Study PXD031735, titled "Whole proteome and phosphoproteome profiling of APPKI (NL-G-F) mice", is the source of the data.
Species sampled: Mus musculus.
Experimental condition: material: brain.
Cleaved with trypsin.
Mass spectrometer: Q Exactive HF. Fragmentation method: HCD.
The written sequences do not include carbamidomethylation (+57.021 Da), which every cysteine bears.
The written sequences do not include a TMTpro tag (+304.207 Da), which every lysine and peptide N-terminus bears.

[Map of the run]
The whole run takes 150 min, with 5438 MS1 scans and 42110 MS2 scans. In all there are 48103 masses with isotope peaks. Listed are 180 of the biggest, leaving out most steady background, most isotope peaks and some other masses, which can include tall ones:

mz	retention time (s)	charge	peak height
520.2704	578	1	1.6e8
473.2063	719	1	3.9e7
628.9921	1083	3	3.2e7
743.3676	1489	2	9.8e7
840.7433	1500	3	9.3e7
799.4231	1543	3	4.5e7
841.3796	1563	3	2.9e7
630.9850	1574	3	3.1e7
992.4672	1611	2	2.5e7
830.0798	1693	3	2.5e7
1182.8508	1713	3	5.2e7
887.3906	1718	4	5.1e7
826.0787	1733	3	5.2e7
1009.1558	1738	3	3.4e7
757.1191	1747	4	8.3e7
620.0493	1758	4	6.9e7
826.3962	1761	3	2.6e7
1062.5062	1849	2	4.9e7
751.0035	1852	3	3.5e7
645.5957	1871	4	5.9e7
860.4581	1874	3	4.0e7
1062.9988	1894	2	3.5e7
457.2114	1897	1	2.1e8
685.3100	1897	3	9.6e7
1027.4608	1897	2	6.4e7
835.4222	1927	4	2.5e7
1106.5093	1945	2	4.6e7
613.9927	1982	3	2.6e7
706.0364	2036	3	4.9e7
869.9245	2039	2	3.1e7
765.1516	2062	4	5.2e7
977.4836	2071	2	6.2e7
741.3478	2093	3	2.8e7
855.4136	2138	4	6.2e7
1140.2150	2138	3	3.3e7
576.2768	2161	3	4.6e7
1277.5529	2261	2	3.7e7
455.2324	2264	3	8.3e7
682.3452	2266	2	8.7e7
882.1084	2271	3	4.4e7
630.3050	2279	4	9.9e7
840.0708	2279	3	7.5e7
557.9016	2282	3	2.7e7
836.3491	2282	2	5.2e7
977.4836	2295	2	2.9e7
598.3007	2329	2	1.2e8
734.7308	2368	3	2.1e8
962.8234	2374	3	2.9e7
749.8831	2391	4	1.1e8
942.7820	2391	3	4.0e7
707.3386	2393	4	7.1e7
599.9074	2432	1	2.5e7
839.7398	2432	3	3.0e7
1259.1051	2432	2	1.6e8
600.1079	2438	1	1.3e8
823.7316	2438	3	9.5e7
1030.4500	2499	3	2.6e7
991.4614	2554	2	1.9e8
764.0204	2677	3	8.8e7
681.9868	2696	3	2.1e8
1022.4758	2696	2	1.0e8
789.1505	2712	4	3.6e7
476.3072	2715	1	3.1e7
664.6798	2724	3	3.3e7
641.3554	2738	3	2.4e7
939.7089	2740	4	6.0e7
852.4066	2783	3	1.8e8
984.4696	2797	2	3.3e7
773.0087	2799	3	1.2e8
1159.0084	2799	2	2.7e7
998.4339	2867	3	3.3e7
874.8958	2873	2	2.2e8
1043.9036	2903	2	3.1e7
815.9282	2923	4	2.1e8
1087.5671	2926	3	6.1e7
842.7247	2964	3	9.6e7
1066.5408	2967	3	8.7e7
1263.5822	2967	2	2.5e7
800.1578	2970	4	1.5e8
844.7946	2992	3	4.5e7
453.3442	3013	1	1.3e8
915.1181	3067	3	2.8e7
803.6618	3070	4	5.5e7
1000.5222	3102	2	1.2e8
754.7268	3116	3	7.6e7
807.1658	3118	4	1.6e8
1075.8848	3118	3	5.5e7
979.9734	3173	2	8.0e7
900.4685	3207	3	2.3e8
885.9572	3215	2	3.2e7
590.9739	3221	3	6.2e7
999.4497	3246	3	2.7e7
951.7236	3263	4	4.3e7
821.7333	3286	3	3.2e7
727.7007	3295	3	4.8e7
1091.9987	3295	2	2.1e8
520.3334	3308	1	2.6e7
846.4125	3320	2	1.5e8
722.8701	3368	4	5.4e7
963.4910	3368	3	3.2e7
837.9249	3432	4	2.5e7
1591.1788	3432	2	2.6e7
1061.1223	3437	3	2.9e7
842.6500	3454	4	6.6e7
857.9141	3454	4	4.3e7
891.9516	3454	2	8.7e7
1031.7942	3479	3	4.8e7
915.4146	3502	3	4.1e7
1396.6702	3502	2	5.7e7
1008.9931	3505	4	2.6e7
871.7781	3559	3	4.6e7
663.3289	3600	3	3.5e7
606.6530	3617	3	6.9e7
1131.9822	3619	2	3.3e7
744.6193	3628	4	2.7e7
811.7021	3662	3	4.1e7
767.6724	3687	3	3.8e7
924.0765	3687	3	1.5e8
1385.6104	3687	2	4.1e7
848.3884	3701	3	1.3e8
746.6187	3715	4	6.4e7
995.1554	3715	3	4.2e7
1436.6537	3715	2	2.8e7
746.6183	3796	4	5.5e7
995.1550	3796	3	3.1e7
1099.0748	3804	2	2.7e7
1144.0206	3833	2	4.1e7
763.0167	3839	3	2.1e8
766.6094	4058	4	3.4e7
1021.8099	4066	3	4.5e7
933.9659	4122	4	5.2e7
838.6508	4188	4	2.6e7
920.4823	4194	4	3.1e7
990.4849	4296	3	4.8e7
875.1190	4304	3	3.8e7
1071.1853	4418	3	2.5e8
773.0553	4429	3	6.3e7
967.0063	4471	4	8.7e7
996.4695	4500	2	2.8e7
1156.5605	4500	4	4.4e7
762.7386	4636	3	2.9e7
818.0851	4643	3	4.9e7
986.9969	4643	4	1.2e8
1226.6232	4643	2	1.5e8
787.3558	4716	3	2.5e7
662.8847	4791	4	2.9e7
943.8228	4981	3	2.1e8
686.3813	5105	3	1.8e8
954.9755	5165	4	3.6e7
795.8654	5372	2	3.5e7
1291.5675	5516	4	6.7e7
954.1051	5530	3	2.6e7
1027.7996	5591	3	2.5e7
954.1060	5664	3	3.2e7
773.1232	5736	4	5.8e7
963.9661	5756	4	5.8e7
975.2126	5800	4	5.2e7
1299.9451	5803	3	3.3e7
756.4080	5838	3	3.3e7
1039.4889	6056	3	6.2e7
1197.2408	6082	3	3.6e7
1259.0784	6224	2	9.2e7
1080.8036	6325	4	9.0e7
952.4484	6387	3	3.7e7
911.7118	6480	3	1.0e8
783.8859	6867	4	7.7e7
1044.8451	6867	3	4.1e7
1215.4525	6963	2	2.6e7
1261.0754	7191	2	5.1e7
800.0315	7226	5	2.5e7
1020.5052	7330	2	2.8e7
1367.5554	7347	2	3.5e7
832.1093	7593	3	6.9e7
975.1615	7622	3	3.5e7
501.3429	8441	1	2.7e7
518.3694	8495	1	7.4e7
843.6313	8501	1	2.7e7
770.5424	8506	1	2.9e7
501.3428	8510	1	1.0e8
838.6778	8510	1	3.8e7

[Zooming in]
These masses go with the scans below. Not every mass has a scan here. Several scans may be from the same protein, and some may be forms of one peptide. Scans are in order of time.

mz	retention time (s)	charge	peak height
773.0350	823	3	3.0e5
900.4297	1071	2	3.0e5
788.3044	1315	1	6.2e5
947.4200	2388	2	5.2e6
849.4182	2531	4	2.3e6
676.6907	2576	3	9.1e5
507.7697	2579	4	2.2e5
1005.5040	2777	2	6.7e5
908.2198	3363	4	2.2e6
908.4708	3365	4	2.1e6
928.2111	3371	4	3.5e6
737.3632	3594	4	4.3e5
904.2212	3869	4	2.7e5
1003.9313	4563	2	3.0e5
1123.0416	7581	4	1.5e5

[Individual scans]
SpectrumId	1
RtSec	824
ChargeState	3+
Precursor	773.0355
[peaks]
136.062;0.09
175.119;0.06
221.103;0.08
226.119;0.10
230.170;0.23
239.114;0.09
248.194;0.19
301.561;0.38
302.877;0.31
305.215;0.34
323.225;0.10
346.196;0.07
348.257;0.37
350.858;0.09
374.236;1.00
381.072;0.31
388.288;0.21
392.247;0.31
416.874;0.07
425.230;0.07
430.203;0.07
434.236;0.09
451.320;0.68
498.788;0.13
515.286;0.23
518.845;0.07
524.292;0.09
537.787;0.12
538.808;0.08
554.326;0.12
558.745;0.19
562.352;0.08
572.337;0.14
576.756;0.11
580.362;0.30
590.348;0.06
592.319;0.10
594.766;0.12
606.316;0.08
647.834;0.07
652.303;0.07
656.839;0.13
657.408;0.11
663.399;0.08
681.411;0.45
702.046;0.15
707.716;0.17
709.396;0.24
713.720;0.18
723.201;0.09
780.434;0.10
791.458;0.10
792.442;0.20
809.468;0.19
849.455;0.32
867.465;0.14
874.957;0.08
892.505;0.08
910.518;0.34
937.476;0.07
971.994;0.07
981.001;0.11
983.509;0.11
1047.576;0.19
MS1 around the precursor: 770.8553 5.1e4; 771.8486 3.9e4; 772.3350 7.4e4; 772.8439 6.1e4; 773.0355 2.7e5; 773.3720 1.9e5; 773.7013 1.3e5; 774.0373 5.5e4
Proposed sequence: S[Phospho]PTHAS[Phospho]PQHTQTEK - possible, 50% / SPT[Phospho]HAS[Phospho]PQHTQTEK - unlikely, 30% / SPTHAS[Phospho]PQHT[Phospho]QTEK - unlikely, 10%
Localization is not certain.
Matched peaks, taking the likeliest candidate: 451.320 -> y1; 681.411 -> y3; 910.518 -> y5; 305.215 -> cleaved tag; 580.362 -> y2; 709.396 -> b4-H3PO4; 515.286 -> y6-H2O 2+; 792.442 -> y4-NH3; 809.468 -> y4; 1047.576 -> y6; 572.337 -> b3-H3PO4; 791.458 -> y4-H2O; 780.434 -> b5-H3PO4; 524.292 -> y6 2+; 663.399 -> y3-H2O; 892.505 -> y5-H2O; 562.352 -> y2-H2O; 652.303 -> b3-H2O

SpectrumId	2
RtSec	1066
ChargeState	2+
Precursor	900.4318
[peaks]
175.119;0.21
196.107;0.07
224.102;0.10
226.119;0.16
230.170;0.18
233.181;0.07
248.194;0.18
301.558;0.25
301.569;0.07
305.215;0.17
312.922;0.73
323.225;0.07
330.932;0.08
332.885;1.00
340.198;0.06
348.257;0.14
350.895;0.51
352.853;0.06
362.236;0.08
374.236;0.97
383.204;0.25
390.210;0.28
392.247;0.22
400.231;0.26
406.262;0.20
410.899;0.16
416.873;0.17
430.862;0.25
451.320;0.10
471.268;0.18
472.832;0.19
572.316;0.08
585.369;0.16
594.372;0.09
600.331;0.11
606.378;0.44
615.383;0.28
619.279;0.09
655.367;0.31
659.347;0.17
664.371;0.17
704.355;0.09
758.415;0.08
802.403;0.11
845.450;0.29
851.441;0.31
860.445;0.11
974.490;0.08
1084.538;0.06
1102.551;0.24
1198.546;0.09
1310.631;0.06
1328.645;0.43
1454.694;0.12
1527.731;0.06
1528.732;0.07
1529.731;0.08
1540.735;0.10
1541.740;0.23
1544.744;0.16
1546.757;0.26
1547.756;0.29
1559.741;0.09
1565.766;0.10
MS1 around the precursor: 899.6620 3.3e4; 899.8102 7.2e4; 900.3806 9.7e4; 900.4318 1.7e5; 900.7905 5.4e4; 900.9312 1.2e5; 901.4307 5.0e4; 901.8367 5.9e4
Proposed sequence: S[Phospho]PEQESVSTAPQR - confident, 99%
Matched peaks: 1328.645 -> y12; 851.441 -> precursor-H3PO4 2+; 845.450 -> y8; 400.231 -> y3; 383.204 -> y3-NH3; 1102.551 -> y10; 175.119 -> y1; 471.268 -> y4; 305.215 -> cleaved tag; 659.347 -> y6; 600.331 -> b3-H3PO4; 974.490 -> y9; 572.316 -> y5; 758.415 -> y7; 1084.538 -> y10-H2O; 1310.631 -> y12-H2O

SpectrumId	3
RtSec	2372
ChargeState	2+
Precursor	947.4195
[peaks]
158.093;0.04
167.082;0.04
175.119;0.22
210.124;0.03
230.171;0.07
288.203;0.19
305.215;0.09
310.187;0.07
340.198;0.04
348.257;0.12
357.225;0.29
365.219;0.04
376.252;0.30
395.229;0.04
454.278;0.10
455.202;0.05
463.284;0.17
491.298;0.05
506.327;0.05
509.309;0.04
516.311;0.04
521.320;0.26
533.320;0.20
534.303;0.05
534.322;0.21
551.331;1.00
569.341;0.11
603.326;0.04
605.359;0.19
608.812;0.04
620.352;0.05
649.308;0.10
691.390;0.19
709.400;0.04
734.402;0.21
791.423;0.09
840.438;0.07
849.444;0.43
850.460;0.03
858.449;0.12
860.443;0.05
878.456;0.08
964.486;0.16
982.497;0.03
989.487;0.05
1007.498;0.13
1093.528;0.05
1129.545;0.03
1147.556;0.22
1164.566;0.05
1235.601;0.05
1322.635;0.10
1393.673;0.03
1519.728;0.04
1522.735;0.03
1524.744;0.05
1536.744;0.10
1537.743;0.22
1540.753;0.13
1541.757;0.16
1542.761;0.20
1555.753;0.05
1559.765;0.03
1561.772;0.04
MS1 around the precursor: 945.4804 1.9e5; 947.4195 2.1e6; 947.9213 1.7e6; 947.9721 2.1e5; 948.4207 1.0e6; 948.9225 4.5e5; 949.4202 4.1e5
Proposed sequence: ASAAEGSEAS[Phospho]PPS[Phospho]LR - probable, 95%
Matched peaks: 551.331 -> y5-H3PO4; 376.252 -> b1; 357.225 -> y3-H3PO4; 175.119 -> y1; 1147.556 -> b10-H3PO4; 734.402 -> b5; 534.322 -> b3; 605.359 -> b4; 288.203 -> y2; 463.284 -> b2; 1007.498 -> b8; 348.257 -> a1; 454.278 -> y4-H3PO4; 649.308 -> y5; 305.215 -> cleaved tag; 791.423 -> b6; 878.456 -> b7; 506.327 -> a3; 455.202 -> y3; 989.487 -> b8-H2O; 860.443 -> b7-H2O; 516.311 -> b3-H2O; 158.093 -> y1-NH3; 850.460 -> a7

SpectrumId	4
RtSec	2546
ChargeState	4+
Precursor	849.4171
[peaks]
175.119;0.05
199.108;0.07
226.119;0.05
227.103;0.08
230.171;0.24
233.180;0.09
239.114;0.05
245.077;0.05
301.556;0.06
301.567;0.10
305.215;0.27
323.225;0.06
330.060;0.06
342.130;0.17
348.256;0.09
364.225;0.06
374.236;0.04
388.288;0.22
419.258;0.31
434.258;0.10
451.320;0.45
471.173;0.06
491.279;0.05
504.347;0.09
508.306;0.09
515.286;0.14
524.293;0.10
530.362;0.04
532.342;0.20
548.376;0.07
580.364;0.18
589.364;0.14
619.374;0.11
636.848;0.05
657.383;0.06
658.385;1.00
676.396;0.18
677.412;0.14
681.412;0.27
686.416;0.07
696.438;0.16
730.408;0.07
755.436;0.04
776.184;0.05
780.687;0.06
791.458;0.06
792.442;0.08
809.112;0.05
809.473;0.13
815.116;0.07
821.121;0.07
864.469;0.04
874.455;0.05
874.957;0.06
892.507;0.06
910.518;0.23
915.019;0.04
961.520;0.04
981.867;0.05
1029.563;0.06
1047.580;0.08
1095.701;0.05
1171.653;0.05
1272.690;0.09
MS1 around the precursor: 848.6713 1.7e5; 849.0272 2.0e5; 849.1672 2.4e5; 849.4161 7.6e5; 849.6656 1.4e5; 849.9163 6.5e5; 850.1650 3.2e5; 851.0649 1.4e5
Proposed sequence: NLGSPPKS[Phospho]PT[Phospho]HAS[Phospho]PQHTQTEK - possible, 55% / NLGS[Phospho]PPKS[Phospho]PTHAS[Phospho]PQHTQTEK - unlikely, 30% / NLGS[Phospho]PPKSPT[Phospho]HAS[Phospho]PQHTQTEK - unlikely, 5% / NLGS[Phospho]PPKS[Phospho]PT[Phospho]HASPQHTQTEK - unlikely, 5%
Localization is not certain.
Matched peaks, taking the likeliest candidate: 658.385 -> b4-H2O; 451.320 -> y1; 419.258 -> b1; 305.215 -> cleaved tag; 681.412 -> y3; 910.518 -> y5; 532.342 -> b2; 580.364 -> y2; 676.396 -> b4; 589.364 -> b3; 515.286 -> y6-H2O 2+; 809.473 -> y4; 524.293 -> y6 2+; 504.347 -> a2; 1272.690 -> y8; 792.442 -> y4-NH3; 1047.580 -> y6; 686.416 -> b8-H3PO4 2+; 1029.563 -> y6-H2O; 791.458 -> y4-H2O; 892.507 -> y5-H2O; 636.848 -> y8 2+; 226.119 -> int(PQ); 239.114 -> int(HT); 530.362 -> int(PK); 755.436 -> b5-H2O

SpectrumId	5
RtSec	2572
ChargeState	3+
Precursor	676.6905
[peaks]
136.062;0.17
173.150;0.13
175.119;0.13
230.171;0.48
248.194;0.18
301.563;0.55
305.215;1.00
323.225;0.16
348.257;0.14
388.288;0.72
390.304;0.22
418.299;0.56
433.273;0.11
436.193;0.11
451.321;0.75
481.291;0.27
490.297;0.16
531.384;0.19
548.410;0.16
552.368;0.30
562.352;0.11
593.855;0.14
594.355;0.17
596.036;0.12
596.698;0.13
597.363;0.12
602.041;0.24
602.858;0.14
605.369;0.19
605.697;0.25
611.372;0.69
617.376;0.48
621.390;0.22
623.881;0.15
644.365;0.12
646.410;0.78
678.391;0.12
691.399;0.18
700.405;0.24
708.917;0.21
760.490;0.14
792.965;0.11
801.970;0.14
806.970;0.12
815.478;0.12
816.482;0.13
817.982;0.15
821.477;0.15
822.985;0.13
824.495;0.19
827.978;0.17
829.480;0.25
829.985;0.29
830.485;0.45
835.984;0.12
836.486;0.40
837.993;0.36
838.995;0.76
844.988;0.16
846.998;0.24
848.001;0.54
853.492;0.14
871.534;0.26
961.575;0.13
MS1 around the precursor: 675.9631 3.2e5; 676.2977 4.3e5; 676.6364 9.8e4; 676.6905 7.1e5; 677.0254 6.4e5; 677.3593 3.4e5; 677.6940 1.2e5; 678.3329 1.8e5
Proposed sequence: LLDRS[Phospho]PSRS[Phospho]TK - possible, 60% / LLDRS[Phospho]PS[Phospho]RSTK - unlikely, 35%
Localization is not certain.
Matched peaks, taking the likeliest candidate: 305.215 -> cleaved tag; 646.410 -> b3; 451.321 -> y1; 418.299 -> b1; 552.368 -> y2; 481.291 -> y6-H3PO4 2+; 871.534 -> b5-H3PO4; 621.390 -> y3-H3PO4; 390.304 -> a1; 531.384 -> b2; 961.575 -> y6-H3PO4

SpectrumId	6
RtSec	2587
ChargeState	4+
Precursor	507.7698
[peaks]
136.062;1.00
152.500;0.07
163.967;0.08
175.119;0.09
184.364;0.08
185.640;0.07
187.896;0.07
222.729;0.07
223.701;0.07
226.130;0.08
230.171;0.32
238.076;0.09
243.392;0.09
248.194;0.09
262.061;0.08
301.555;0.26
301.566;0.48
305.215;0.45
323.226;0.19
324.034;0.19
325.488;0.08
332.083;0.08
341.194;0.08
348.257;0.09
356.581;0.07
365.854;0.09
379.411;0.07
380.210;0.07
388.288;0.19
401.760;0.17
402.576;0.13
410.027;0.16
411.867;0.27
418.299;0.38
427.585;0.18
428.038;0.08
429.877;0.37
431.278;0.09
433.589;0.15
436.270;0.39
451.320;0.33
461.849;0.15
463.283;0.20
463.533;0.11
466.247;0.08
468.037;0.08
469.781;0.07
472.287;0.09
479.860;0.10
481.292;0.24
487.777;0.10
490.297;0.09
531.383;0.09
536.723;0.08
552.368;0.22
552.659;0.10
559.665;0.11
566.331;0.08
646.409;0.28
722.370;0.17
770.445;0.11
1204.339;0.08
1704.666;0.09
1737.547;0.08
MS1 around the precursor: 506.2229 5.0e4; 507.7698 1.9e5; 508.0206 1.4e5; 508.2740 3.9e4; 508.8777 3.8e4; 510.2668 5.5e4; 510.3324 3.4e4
Proposed sequence: LLDRS[Phospho]PSRS[Phospho]TK - possible, 60% / LLDRS[Phospho]PS[Phospho]RSTK - unlikely, 35%
Localization is not certain.
Matched peaks, taking the likeliest candidate: 305.215 -> cleaved tag; 436.270 -> b5-H3PO4 2+; 418.299 -> b1; 451.320 -> y1; 646.409 -> b3; 481.292 -> y6-H3PO4 2+; 552.368 -> y2; 401.760 -> b4 2+; 531.383 -> b2; 341.194 -> int(PSR)

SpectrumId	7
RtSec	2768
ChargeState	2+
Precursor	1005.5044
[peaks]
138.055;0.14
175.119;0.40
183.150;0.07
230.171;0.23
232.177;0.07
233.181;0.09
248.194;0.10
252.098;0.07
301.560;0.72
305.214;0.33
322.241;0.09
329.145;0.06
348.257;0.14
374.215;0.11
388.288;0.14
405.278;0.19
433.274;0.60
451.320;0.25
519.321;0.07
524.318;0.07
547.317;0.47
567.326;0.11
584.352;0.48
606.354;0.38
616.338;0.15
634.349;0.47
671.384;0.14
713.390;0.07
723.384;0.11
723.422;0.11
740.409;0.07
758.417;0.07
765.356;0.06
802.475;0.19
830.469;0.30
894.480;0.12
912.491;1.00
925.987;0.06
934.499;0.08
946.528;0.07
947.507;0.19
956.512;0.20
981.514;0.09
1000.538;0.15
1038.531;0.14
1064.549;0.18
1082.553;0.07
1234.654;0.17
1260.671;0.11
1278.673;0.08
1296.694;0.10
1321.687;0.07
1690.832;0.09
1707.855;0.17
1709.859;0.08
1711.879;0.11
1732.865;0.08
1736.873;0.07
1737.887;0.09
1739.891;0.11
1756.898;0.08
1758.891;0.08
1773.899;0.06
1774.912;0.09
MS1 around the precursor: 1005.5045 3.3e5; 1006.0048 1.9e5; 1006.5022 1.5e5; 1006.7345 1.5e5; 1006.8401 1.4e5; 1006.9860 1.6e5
Proposed sequence: QNSPVTS[Phospho]PGSSPLAQR - probable, 95%
Matched peaks: 912.491 -> y9; 433.274 -> b1; 584.352 -> y5; 547.317 -> b2; 634.349 -> b3; 175.119 -> y1; 606.354 -> a3; 305.214 -> cleaved tag; 830.469 -> b5; 956.512 -> precursor-H3PO4 2+; 405.278 -> a1; 802.475 -> a5; 1000.538 -> b7-H3PO4; 616.338 -> b3-H2O; 671.384 -> y6; 894.480 -> y9-H2O; 374.215 -> y3; 567.326 -> y5-NH3; 981.514 -> y10-H3PO4; 1278.673 -> y13-H3PO4; 758.417 -> y7; 1082.553 -> y11-H3PO4; 519.321 -> a2; 713.390 -> b4-H2O; 740.409 -> y7-H2O; 329.145 -> int(PGSS)

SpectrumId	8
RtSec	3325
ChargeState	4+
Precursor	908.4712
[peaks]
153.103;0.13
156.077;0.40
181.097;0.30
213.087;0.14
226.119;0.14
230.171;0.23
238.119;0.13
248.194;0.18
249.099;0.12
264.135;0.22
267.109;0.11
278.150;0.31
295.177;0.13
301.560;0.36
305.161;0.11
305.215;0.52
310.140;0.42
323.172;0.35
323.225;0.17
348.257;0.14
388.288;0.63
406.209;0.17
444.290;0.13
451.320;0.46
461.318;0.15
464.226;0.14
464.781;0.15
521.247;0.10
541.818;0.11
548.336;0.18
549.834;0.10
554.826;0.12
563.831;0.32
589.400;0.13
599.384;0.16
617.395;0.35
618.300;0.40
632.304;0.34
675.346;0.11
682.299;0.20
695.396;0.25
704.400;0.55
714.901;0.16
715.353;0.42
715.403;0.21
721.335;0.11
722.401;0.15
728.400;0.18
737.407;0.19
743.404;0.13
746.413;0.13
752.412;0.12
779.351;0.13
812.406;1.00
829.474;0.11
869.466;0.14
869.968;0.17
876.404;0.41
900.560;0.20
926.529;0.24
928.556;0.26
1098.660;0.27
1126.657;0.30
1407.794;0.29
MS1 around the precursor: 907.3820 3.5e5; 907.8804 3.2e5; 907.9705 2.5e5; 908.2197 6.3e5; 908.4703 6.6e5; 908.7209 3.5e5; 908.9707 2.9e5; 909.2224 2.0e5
Proposed sequence: RPTTPAPTPTT[Phospho]PPQPPDPSKPPPGPM[Oxidation]QH as its M+2 isotope - likely, 70% / RPTTPAPTPT[Phospho]TPPQPPDPSKPPPGPM[Oxidation]QH as its M+2 isotope - unlikely, 15%
Localization is not certain.
Matched peaks, taking the likeliest candidate: 812.406 -> y8-CH4SO; 704.400 -> b11-H3PO4 2+; 305.215 -> cleaved tag; 310.140 -> int(PPD); 715.353 -> y7-CH4SO; 876.404 -> y8; 618.300 -> y6-CH4SO; 156.077 -> y1; 617.395 -> int(PSK); 323.172 -> int(PPQ); 632.304 -> int(PPQPPD); 563.831 -> b8 2+; 1126.657 -> b8; 1407.794 -> b11-H3PO4; 1098.660 -> a8; 928.556 -> b6; 926.529 -> int(PPDPSK); 682.299 -> y6; 900.560 -> a6; 599.384 -> int(PSK-H2O); 464.781 -> b6 2+; 461.318 -> b1; 464.226 -> y4-CH4SO; 779.351 -> y7; 554.826 -> b8-H2O 2+; 267.109 -> y2-NH3; 829.474 -> int(PDPSK); 521.247 -> y5-CH4SO

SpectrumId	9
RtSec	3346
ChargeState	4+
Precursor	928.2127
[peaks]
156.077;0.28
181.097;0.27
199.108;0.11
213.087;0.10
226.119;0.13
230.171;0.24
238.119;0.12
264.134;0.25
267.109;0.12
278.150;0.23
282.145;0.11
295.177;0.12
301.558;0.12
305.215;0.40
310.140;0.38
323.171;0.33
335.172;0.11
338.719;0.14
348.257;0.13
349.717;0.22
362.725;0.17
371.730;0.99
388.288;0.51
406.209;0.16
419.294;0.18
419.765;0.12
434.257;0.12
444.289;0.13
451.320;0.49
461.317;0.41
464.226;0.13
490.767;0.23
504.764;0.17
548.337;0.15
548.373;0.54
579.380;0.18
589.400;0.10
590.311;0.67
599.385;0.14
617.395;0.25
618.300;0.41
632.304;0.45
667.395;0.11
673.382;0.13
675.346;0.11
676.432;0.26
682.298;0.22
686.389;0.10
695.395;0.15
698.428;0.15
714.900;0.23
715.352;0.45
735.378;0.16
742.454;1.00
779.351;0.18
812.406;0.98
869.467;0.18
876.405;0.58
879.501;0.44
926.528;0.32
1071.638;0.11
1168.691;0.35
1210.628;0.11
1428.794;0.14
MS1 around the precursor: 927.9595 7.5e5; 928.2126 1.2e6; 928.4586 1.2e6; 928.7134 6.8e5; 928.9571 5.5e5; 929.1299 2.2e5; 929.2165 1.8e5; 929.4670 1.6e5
Proposed sequence: RPTT[Phospho]PAPT[Phospho]PTTPPQPPDPSKPPPGPM[Oxidation]QH as its M+1 isotope - unlikely, 35% / RPTT[Phospho]PAPTPTT[Phospho]PPQPPDPSKPPPGPM[Oxidation]QH as its M+1 isotope - unlikely, 25% / RPTT[Phospho]PAPTPTTPPQPPDPS[Phospho]KPPPGPM[Oxidation]QH as its M+1 isotope - unlikely, 10% / RPTT[Phospho]PAPTPT[Phospho]TPPQPPDPSKPPPGPM[Oxidation]QH as its M+1 isotope - unlikely, 5%
Localization is not certain.
Matched peaks, taking the likeliest candidate: 742.454 -> b4-H3PO4; 371.730 -> b4-H3PO4 2+; 812.406 -> y8-CH4SO; 876.405 -> y8; 632.304 -> int(PPQPPD); 715.352 -> y7-CH4SO; 461.317 -> b1; 618.300 -> y6-CH4SO; 305.215 -> cleaved tag; 310.140 -> int(PPD); 323.171 -> int(PPQ); 926.528 -> int(PPDPSK); 156.077 -> y1; 617.395 -> int(PSK); 682.298 -> y6; 779.351 -> y7; 504.764 -> b6 2+; 599.385 -> int(PSK-H2O); 1428.794 -> y11-CH4SO; 464.226 -> y4-CH4SO; 267.109 -> y2-NH3

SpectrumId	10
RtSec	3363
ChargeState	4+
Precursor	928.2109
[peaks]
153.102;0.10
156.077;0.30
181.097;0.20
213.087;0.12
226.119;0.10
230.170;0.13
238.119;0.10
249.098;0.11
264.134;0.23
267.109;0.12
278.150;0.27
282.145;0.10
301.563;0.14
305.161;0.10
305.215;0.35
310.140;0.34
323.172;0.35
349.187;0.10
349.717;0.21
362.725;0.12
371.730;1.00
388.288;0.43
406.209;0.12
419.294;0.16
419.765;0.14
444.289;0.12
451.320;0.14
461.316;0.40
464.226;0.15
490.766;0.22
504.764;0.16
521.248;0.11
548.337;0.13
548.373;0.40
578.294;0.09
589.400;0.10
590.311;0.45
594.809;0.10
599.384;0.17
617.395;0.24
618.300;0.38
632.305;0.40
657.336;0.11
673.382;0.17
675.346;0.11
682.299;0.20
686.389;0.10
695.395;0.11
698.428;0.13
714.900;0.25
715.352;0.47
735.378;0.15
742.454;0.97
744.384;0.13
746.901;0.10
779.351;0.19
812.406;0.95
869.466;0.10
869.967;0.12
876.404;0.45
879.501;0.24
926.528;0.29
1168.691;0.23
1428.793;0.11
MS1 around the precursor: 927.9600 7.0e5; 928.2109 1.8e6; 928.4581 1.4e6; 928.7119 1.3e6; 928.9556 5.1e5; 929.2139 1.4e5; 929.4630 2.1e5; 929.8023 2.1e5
Proposed sequence: RPTT[Phospho]PAPT[Phospho]PTTPPQPPDPSKPPPGPM[Oxidation]QH as its M+1 isotope - likely, 75% / RPT[Phospho]TPAPT[Phospho]PTTPPQPPDPSKPPPGPM[Oxidation]QH as its M+1 isotope - unlikely, 5% / RPTT[Phospho]PAPTPTT[Phospho]PPQPPDPSKPPPGPM[Oxidation]QH as its M+1 isotope - unlikely, 5%
Localization is not certain.
Matched peaks, taking the likeliest candidate: 371.730 -> b4-H3PO4 2+; 742.454 -> b4-H3PO4; 812.406 -> y8-CH4SO; 715.352 -> y7-CH4SO; 876.404 -> y8; 461.316 -> b1; 632.305 -> int(PPQPPD); 618.300 -> y6-CH4SO; 323.172 -> int(PPQ); 305.215 -> cleaved tag; 310.140 -> int(PPD); 156.077 -> y1; 926.528 -> int(PPDPSK); 714.900 -> y11-CH4SO 2+; 617.395 -> int(PSK); 682.299 -> y6; 779.351 -> y7; 599.384 -> int(PSK-H2O); 504.764 -> b6 2+; 464.226 -> y4-CH4SO; 744.384 -> b11-H3PO4 2+; 267.109 -> y2-NH3; 521.248 -> y5-CH4SO; 1428.793 -> y11-CH4SO; 594.809 -> b8-H3PO4 2+; 746.901 -> y11 2+; 349.187 -> int(PPPG)

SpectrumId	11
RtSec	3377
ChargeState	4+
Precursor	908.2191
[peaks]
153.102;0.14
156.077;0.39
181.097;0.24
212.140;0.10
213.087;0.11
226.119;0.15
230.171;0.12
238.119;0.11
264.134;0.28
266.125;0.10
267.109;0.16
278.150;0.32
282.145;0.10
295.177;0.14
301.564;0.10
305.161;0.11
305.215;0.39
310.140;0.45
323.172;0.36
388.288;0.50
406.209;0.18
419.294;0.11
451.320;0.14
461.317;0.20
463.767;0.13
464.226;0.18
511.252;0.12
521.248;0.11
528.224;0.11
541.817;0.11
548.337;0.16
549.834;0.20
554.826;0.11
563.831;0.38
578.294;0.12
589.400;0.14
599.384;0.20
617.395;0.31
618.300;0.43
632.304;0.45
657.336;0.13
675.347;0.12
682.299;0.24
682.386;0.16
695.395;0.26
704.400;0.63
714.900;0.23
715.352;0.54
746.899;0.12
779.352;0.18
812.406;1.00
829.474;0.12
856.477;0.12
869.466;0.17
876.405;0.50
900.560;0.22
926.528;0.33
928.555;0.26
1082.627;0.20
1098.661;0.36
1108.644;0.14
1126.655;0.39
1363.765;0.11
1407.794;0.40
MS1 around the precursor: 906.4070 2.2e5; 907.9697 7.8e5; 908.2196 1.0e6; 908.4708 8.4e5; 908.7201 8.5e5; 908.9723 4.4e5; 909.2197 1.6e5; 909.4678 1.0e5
Proposed sequence: RPTTPAPTPTT[Phospho]PPQPPDPSKPPPGPM[Oxidation]QH as its M+1 isotope - likely, 75% / RPTTPAPTPT[Phospho]TPPQPPDPSKPPPGPM[Oxidation]QH as its M+1 isotope - unlikely, 15%
Localization is not certain.
Matched peaks, taking the likeliest candidate: 812.406 -> y8-CH4SO; 704.400 -> b11-H3PO4 2+; 715.352 -> y7-CH4SO; 876.405 -> y8; 632.304 -> int(PPQPPD); 310.140 -> int(PPD); 618.300 -> y6-CH4SO; 1407.794 -> b11-H3PO4; 305.215 -> cleaved tag; 156.077 -> y1; 1126.655 -> b8; 563.831 -> b8 2+; 323.172 -> int(PPQ); 1098.661 -> a8; 926.528 -> int(PPDPSK); 617.395 -> int(PSK); 928.555 -> b6; 682.299 -> y6; 714.900 -> y11-CH4SO 2+; 900.560 -> a6; 461.317 -> b1; 599.384 -> int(PSK-H2O); 779.352 -> y7; 464.226 -> y4-CH4SO; 267.109 -> y2-NH3; 1108.644 -> b8-H2O; 746.899 -> y11 2+; 829.474 -> int(PDPSK); 528.224 -> y4; 521.248 -> y5-CH4SO; 554.826 -> b8-H2O 2+; 266.125 -> y2-H2O

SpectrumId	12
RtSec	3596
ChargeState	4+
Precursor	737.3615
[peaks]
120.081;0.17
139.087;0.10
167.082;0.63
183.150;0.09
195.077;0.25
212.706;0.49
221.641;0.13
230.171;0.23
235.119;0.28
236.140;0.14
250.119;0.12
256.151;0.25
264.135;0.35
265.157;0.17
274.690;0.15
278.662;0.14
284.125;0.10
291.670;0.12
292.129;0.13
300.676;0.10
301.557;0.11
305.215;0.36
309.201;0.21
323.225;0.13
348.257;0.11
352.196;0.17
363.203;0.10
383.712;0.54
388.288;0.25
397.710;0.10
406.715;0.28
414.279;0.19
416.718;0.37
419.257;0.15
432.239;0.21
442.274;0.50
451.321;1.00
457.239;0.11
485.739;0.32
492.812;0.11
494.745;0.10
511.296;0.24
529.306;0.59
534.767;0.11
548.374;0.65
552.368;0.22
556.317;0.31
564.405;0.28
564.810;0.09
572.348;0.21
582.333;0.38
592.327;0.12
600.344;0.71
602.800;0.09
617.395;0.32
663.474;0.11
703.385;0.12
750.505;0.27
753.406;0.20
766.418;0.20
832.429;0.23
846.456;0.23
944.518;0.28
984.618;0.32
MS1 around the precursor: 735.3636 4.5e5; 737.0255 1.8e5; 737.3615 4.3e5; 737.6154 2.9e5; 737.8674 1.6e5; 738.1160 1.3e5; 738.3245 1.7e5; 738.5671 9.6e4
Proposed sequence: HSAPS[Phospho]PPVSVGS[Phospho]EEHPHSVLK - likely, 80% / HSAPS[Phospho]PPVS[Phospho]VGSEEHPHSVLK - unlikely, 10%
Localization is not certain.
Matched peaks, taking the likeliest candidate: 451.321 -> y1; 600.344 -> b3; 529.306 -> b2; 383.712 -> b5-H3PO4 2+; 442.274 -> b1; 582.333 -> b3-H2O; 305.215 -> cleaved tag; 984.618 -> y6; 235.119 -> int(HP); 564.405 -> y2; 944.518 -> y15-H3PO4 2+; 750.505 -> y4; 256.151 -> b2-H2O 2+; 511.296 -> b2-H2O; 846.456 -> y13-H3PO4 2+; 432.239 -> b6-H3PO4 2+; 572.348 -> a3; 753.406 -> y11-H3PO4 2+; 766.418 -> b5-H3PO4; 414.279 -> a1; 265.157 -> b2 2+; 221.641 -> b1 2+; 291.670 -> b3-H2O 2+; 663.474 -> y3; 492.812 -> y6 2+; 300.676 -> b3 2+

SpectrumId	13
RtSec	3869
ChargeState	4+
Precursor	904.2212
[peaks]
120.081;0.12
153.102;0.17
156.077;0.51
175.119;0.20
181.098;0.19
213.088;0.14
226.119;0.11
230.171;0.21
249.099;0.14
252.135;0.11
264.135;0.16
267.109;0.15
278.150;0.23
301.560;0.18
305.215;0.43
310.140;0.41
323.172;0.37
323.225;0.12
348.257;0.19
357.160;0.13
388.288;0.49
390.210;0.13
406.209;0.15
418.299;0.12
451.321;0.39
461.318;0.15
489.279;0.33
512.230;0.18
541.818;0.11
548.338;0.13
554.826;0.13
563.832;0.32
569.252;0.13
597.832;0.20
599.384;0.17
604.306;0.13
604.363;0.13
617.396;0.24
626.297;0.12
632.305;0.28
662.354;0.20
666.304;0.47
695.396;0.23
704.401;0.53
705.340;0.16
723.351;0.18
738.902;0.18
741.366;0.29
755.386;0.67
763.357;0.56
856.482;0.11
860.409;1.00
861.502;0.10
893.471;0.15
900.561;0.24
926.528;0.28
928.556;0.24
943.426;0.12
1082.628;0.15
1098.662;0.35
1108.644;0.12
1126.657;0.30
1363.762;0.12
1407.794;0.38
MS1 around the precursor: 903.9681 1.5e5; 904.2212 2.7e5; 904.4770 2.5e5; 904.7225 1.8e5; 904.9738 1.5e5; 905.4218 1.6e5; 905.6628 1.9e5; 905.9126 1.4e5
Proposed sequence: RPTTPAPTPTT[Phospho]PPQPPDPSKPPPGPMQH as its M+1 isotope - likely, 70% / RPTTPAPTPT[Phospho]TPPQPPDPSKPPPGPMQH as its M+1 isotope - unlikely, 10%
Localization is not certain.
Matched peaks, taking the likeliest candidate: 860.409 -> y8; 763.357 -> y7; 704.401 -> b11-H3PO4 2+; 156.077 -> y1; 666.304 -> y6; 305.215 -> cleaved tag; 310.140 -> int(PPD); 1407.794 -> b11-H3PO4; 323.172 -> int(PPQ); 1098.662 -> a8; 563.832 -> b8 2+; 1126.657 -> b8; 632.305 -> int(PPQPPD); 926.528 -> int(PPDPSK); 900.561 -> a6; 617.396 -> int(PSK); 928.556 -> b6; 738.902 -> y11 2+; 512.230 -> y4; 599.384 -> int(PSK-H2O); 267.109 -> y2-NH3; 461.318 -> b1; 893.471 -> y14 2+; 554.826 -> b8-H2O 2+; 569.252 -> y5; 357.160 -> int(PMQ); 1108.644 -> b8-H2O; 252.135 -> int(PPG)

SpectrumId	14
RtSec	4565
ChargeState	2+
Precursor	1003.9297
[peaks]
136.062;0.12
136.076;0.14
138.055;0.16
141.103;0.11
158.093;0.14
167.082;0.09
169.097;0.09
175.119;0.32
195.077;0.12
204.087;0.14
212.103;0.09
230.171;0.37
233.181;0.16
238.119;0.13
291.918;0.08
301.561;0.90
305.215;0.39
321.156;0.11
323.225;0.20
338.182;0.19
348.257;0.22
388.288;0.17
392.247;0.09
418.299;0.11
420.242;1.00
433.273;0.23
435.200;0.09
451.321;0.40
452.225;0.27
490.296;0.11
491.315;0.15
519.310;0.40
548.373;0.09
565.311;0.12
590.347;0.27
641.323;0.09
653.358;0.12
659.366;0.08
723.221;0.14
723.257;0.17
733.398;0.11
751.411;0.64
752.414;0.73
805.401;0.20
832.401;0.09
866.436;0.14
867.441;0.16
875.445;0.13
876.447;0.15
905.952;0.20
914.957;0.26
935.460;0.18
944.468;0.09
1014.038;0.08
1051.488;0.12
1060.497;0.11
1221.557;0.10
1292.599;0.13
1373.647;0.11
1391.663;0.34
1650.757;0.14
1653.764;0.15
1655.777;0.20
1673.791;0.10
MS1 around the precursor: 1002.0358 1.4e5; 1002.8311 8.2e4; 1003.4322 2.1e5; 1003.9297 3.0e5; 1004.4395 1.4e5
Proposed sequence: DVAS[Phospho]TDS[Phospho]DSVLNYR as its M+1 isotope - likely, 70% / DVAST[Phospho]DS[Phospho]DSVLNYR as its M+1 isotope - unlikely, 30%
Localization is not certain.
Matched peaks, taking the likeliest candidate: 420.242 -> b1; 752.414 -> y6 13C; 751.411 -> y6; 519.310 -> b2; 305.215 -> cleaved tag; 175.119 -> y1; 590.347 -> b3; 452.225 -> y3; 338.182 -> y2; 935.460 -> y8-H3PO4; 867.441 -> y7 13C; 876.447 -> b6-H3PO4 13C; 491.315 -> a2; 158.093 -> y1-NH3; 866.436 -> y7; 136.076 -> immonium Y; 875.445 -> b6-H3PO4; 565.311 -> y4; 733.398 -> y6-H2O; 321.156 -> y2-NH3; 435.200 -> y3-NH3; 392.247 -> a1; 659.366 -> b4-H3PO4

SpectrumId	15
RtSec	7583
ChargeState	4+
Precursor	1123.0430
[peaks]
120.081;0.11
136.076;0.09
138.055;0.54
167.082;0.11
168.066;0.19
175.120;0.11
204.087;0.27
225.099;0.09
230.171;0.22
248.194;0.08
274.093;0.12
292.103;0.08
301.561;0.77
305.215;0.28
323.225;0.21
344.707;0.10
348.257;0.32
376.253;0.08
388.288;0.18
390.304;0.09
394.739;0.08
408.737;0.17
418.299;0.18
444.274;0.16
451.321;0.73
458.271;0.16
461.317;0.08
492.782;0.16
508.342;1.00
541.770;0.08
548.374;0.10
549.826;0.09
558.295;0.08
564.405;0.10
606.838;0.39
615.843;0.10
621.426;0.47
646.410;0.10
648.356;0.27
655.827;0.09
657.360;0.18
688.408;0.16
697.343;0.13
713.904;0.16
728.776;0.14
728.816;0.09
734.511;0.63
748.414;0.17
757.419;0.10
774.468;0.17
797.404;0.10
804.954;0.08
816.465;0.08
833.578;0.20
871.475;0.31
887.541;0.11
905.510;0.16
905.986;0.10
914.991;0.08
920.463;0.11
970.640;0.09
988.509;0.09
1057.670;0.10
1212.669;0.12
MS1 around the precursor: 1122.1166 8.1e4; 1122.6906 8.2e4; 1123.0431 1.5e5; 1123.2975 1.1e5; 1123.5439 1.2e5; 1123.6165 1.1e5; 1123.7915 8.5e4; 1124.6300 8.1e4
Proposed sequence: RSAS[Phospho]QVS[Phospho]LDTLSLDSM[Oxidation]VLEEQAESDGSDSHVLLGK as its M+1 isotope - possible, 45% / RS[Phospho]ASQVS[Phospho]LDTLSLDSM[Oxidation]VLEEQAESDGSDSHVLLGK as its M+1 isotope - unlikely, 30% / RSAS[Phospho]QVSLDTLS[Phospho]LDSM[Oxidation]VLEEQAESDGSDSHVLLGK as its M+1 isotope - unlikely, 5%
Localization is not certain.
Matched peaks, taking the likeliest candidate: 508.342 -> y2; 451.321 -> y1; 734.511 -> y4; 621.426 -> y3; 305.215 -> cleaved tag; 833.578 -> y5; 408.737 -> b5-H3PO4 2+; 688.408 -> b4-H3PO4; 458.271 -> b6-H3PO4 2+; 920.463 -> b14-H3PO4 2+; 344.707 -> b4-H3PO4 2+; 1057.670 -> y7; 655.827 -> b9-H3PO4 2+; 970.640 -> y6; 988.509 -> y16 2+; 541.770 -> b7-H3PO4 2+; 816.465 -> b5-H3PO4; 461.317 -> b1

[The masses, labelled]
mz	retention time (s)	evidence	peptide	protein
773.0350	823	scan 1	S[Phospho]PTHAS[Phospho]PQHTQTEK (site uncertain)	Bltp3b
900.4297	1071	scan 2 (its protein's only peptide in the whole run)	S[Phospho]PEQESVSTAPQR	Spart (rests on one peptide)
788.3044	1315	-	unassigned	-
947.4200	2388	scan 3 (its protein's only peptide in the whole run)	ASAAEGSEAS[Phospho]PPS[Phospho]LR	Kbtbd11 (rests on one peptide)
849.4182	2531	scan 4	NLGSPPKS[Phospho]PT[Phospho]HAS[Phospho]PQHTQTEK (site uncertain)	Bltp3b
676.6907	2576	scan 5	LLDRS[Phospho]PSRS[Phospho]TK (site uncertain)	Cdkl5
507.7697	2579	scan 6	LLDRS[Phospho]PSRS[Phospho]TK (site uncertain)	Cdkl5
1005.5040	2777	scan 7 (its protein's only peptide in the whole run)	QNSPVTS[Phospho]PGSSPLAQR	Cblb (rests on one peptide)
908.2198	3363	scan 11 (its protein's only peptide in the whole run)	RPTTPAPTPTT[Phospho]PPQPPDPSKPPPGPM[Oxidation]QH as its M+1 isotope (site uncertain)	Ppp1r11 (rests on one peptide)
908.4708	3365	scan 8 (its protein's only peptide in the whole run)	RPTTPAPTPTT[Phospho]PPQPPDPSKPPPGPM[Oxidation]QH as its M+2 isotope (site uncertain)	Ppp1r11 (rests on one peptide)
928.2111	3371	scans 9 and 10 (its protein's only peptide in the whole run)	RPTT[Phospho]PAPT[Phospho]PTTPPQPPDPSKPPPGPM[Oxidation]QH as its M+1 isotope (site uncertain)	Ppp1r11 (rests on one peptide)
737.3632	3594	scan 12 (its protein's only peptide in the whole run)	HSAPS[Phospho]PPVSVGS[Phospho]EEHPHSVLK (site uncertain)	Purg (rests on one peptide)
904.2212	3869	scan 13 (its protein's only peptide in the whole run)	RPTTPAPTPTT[Phospho]PPQPPDPSKPPPGPMQH as its M+1 isotope (site uncertain)	Ppp1r11 (rests on one peptide)
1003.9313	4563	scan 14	DVAS[Phospho]TDS[Phospho]DSVLNYR as its M+1 isotope (site uncertain)	Bltp3b
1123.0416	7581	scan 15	RSAS[Phospho]QVS[Phospho]LDTLSLDSM[Oxidation]VLEEQAESDGSDSHVLLGK as its M+1 isotope (only a guess)	Bltp3b, if the peptide is right

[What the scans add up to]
- Scans 1, 4 and 14: 3 peptides of Bridge-like lipid transfer protein family member 3B (Bltp3b, A2RSJ4). These scans cover residues 411-431 and 1000-1013 of its 1457 residues. Scan 15 may belong here too.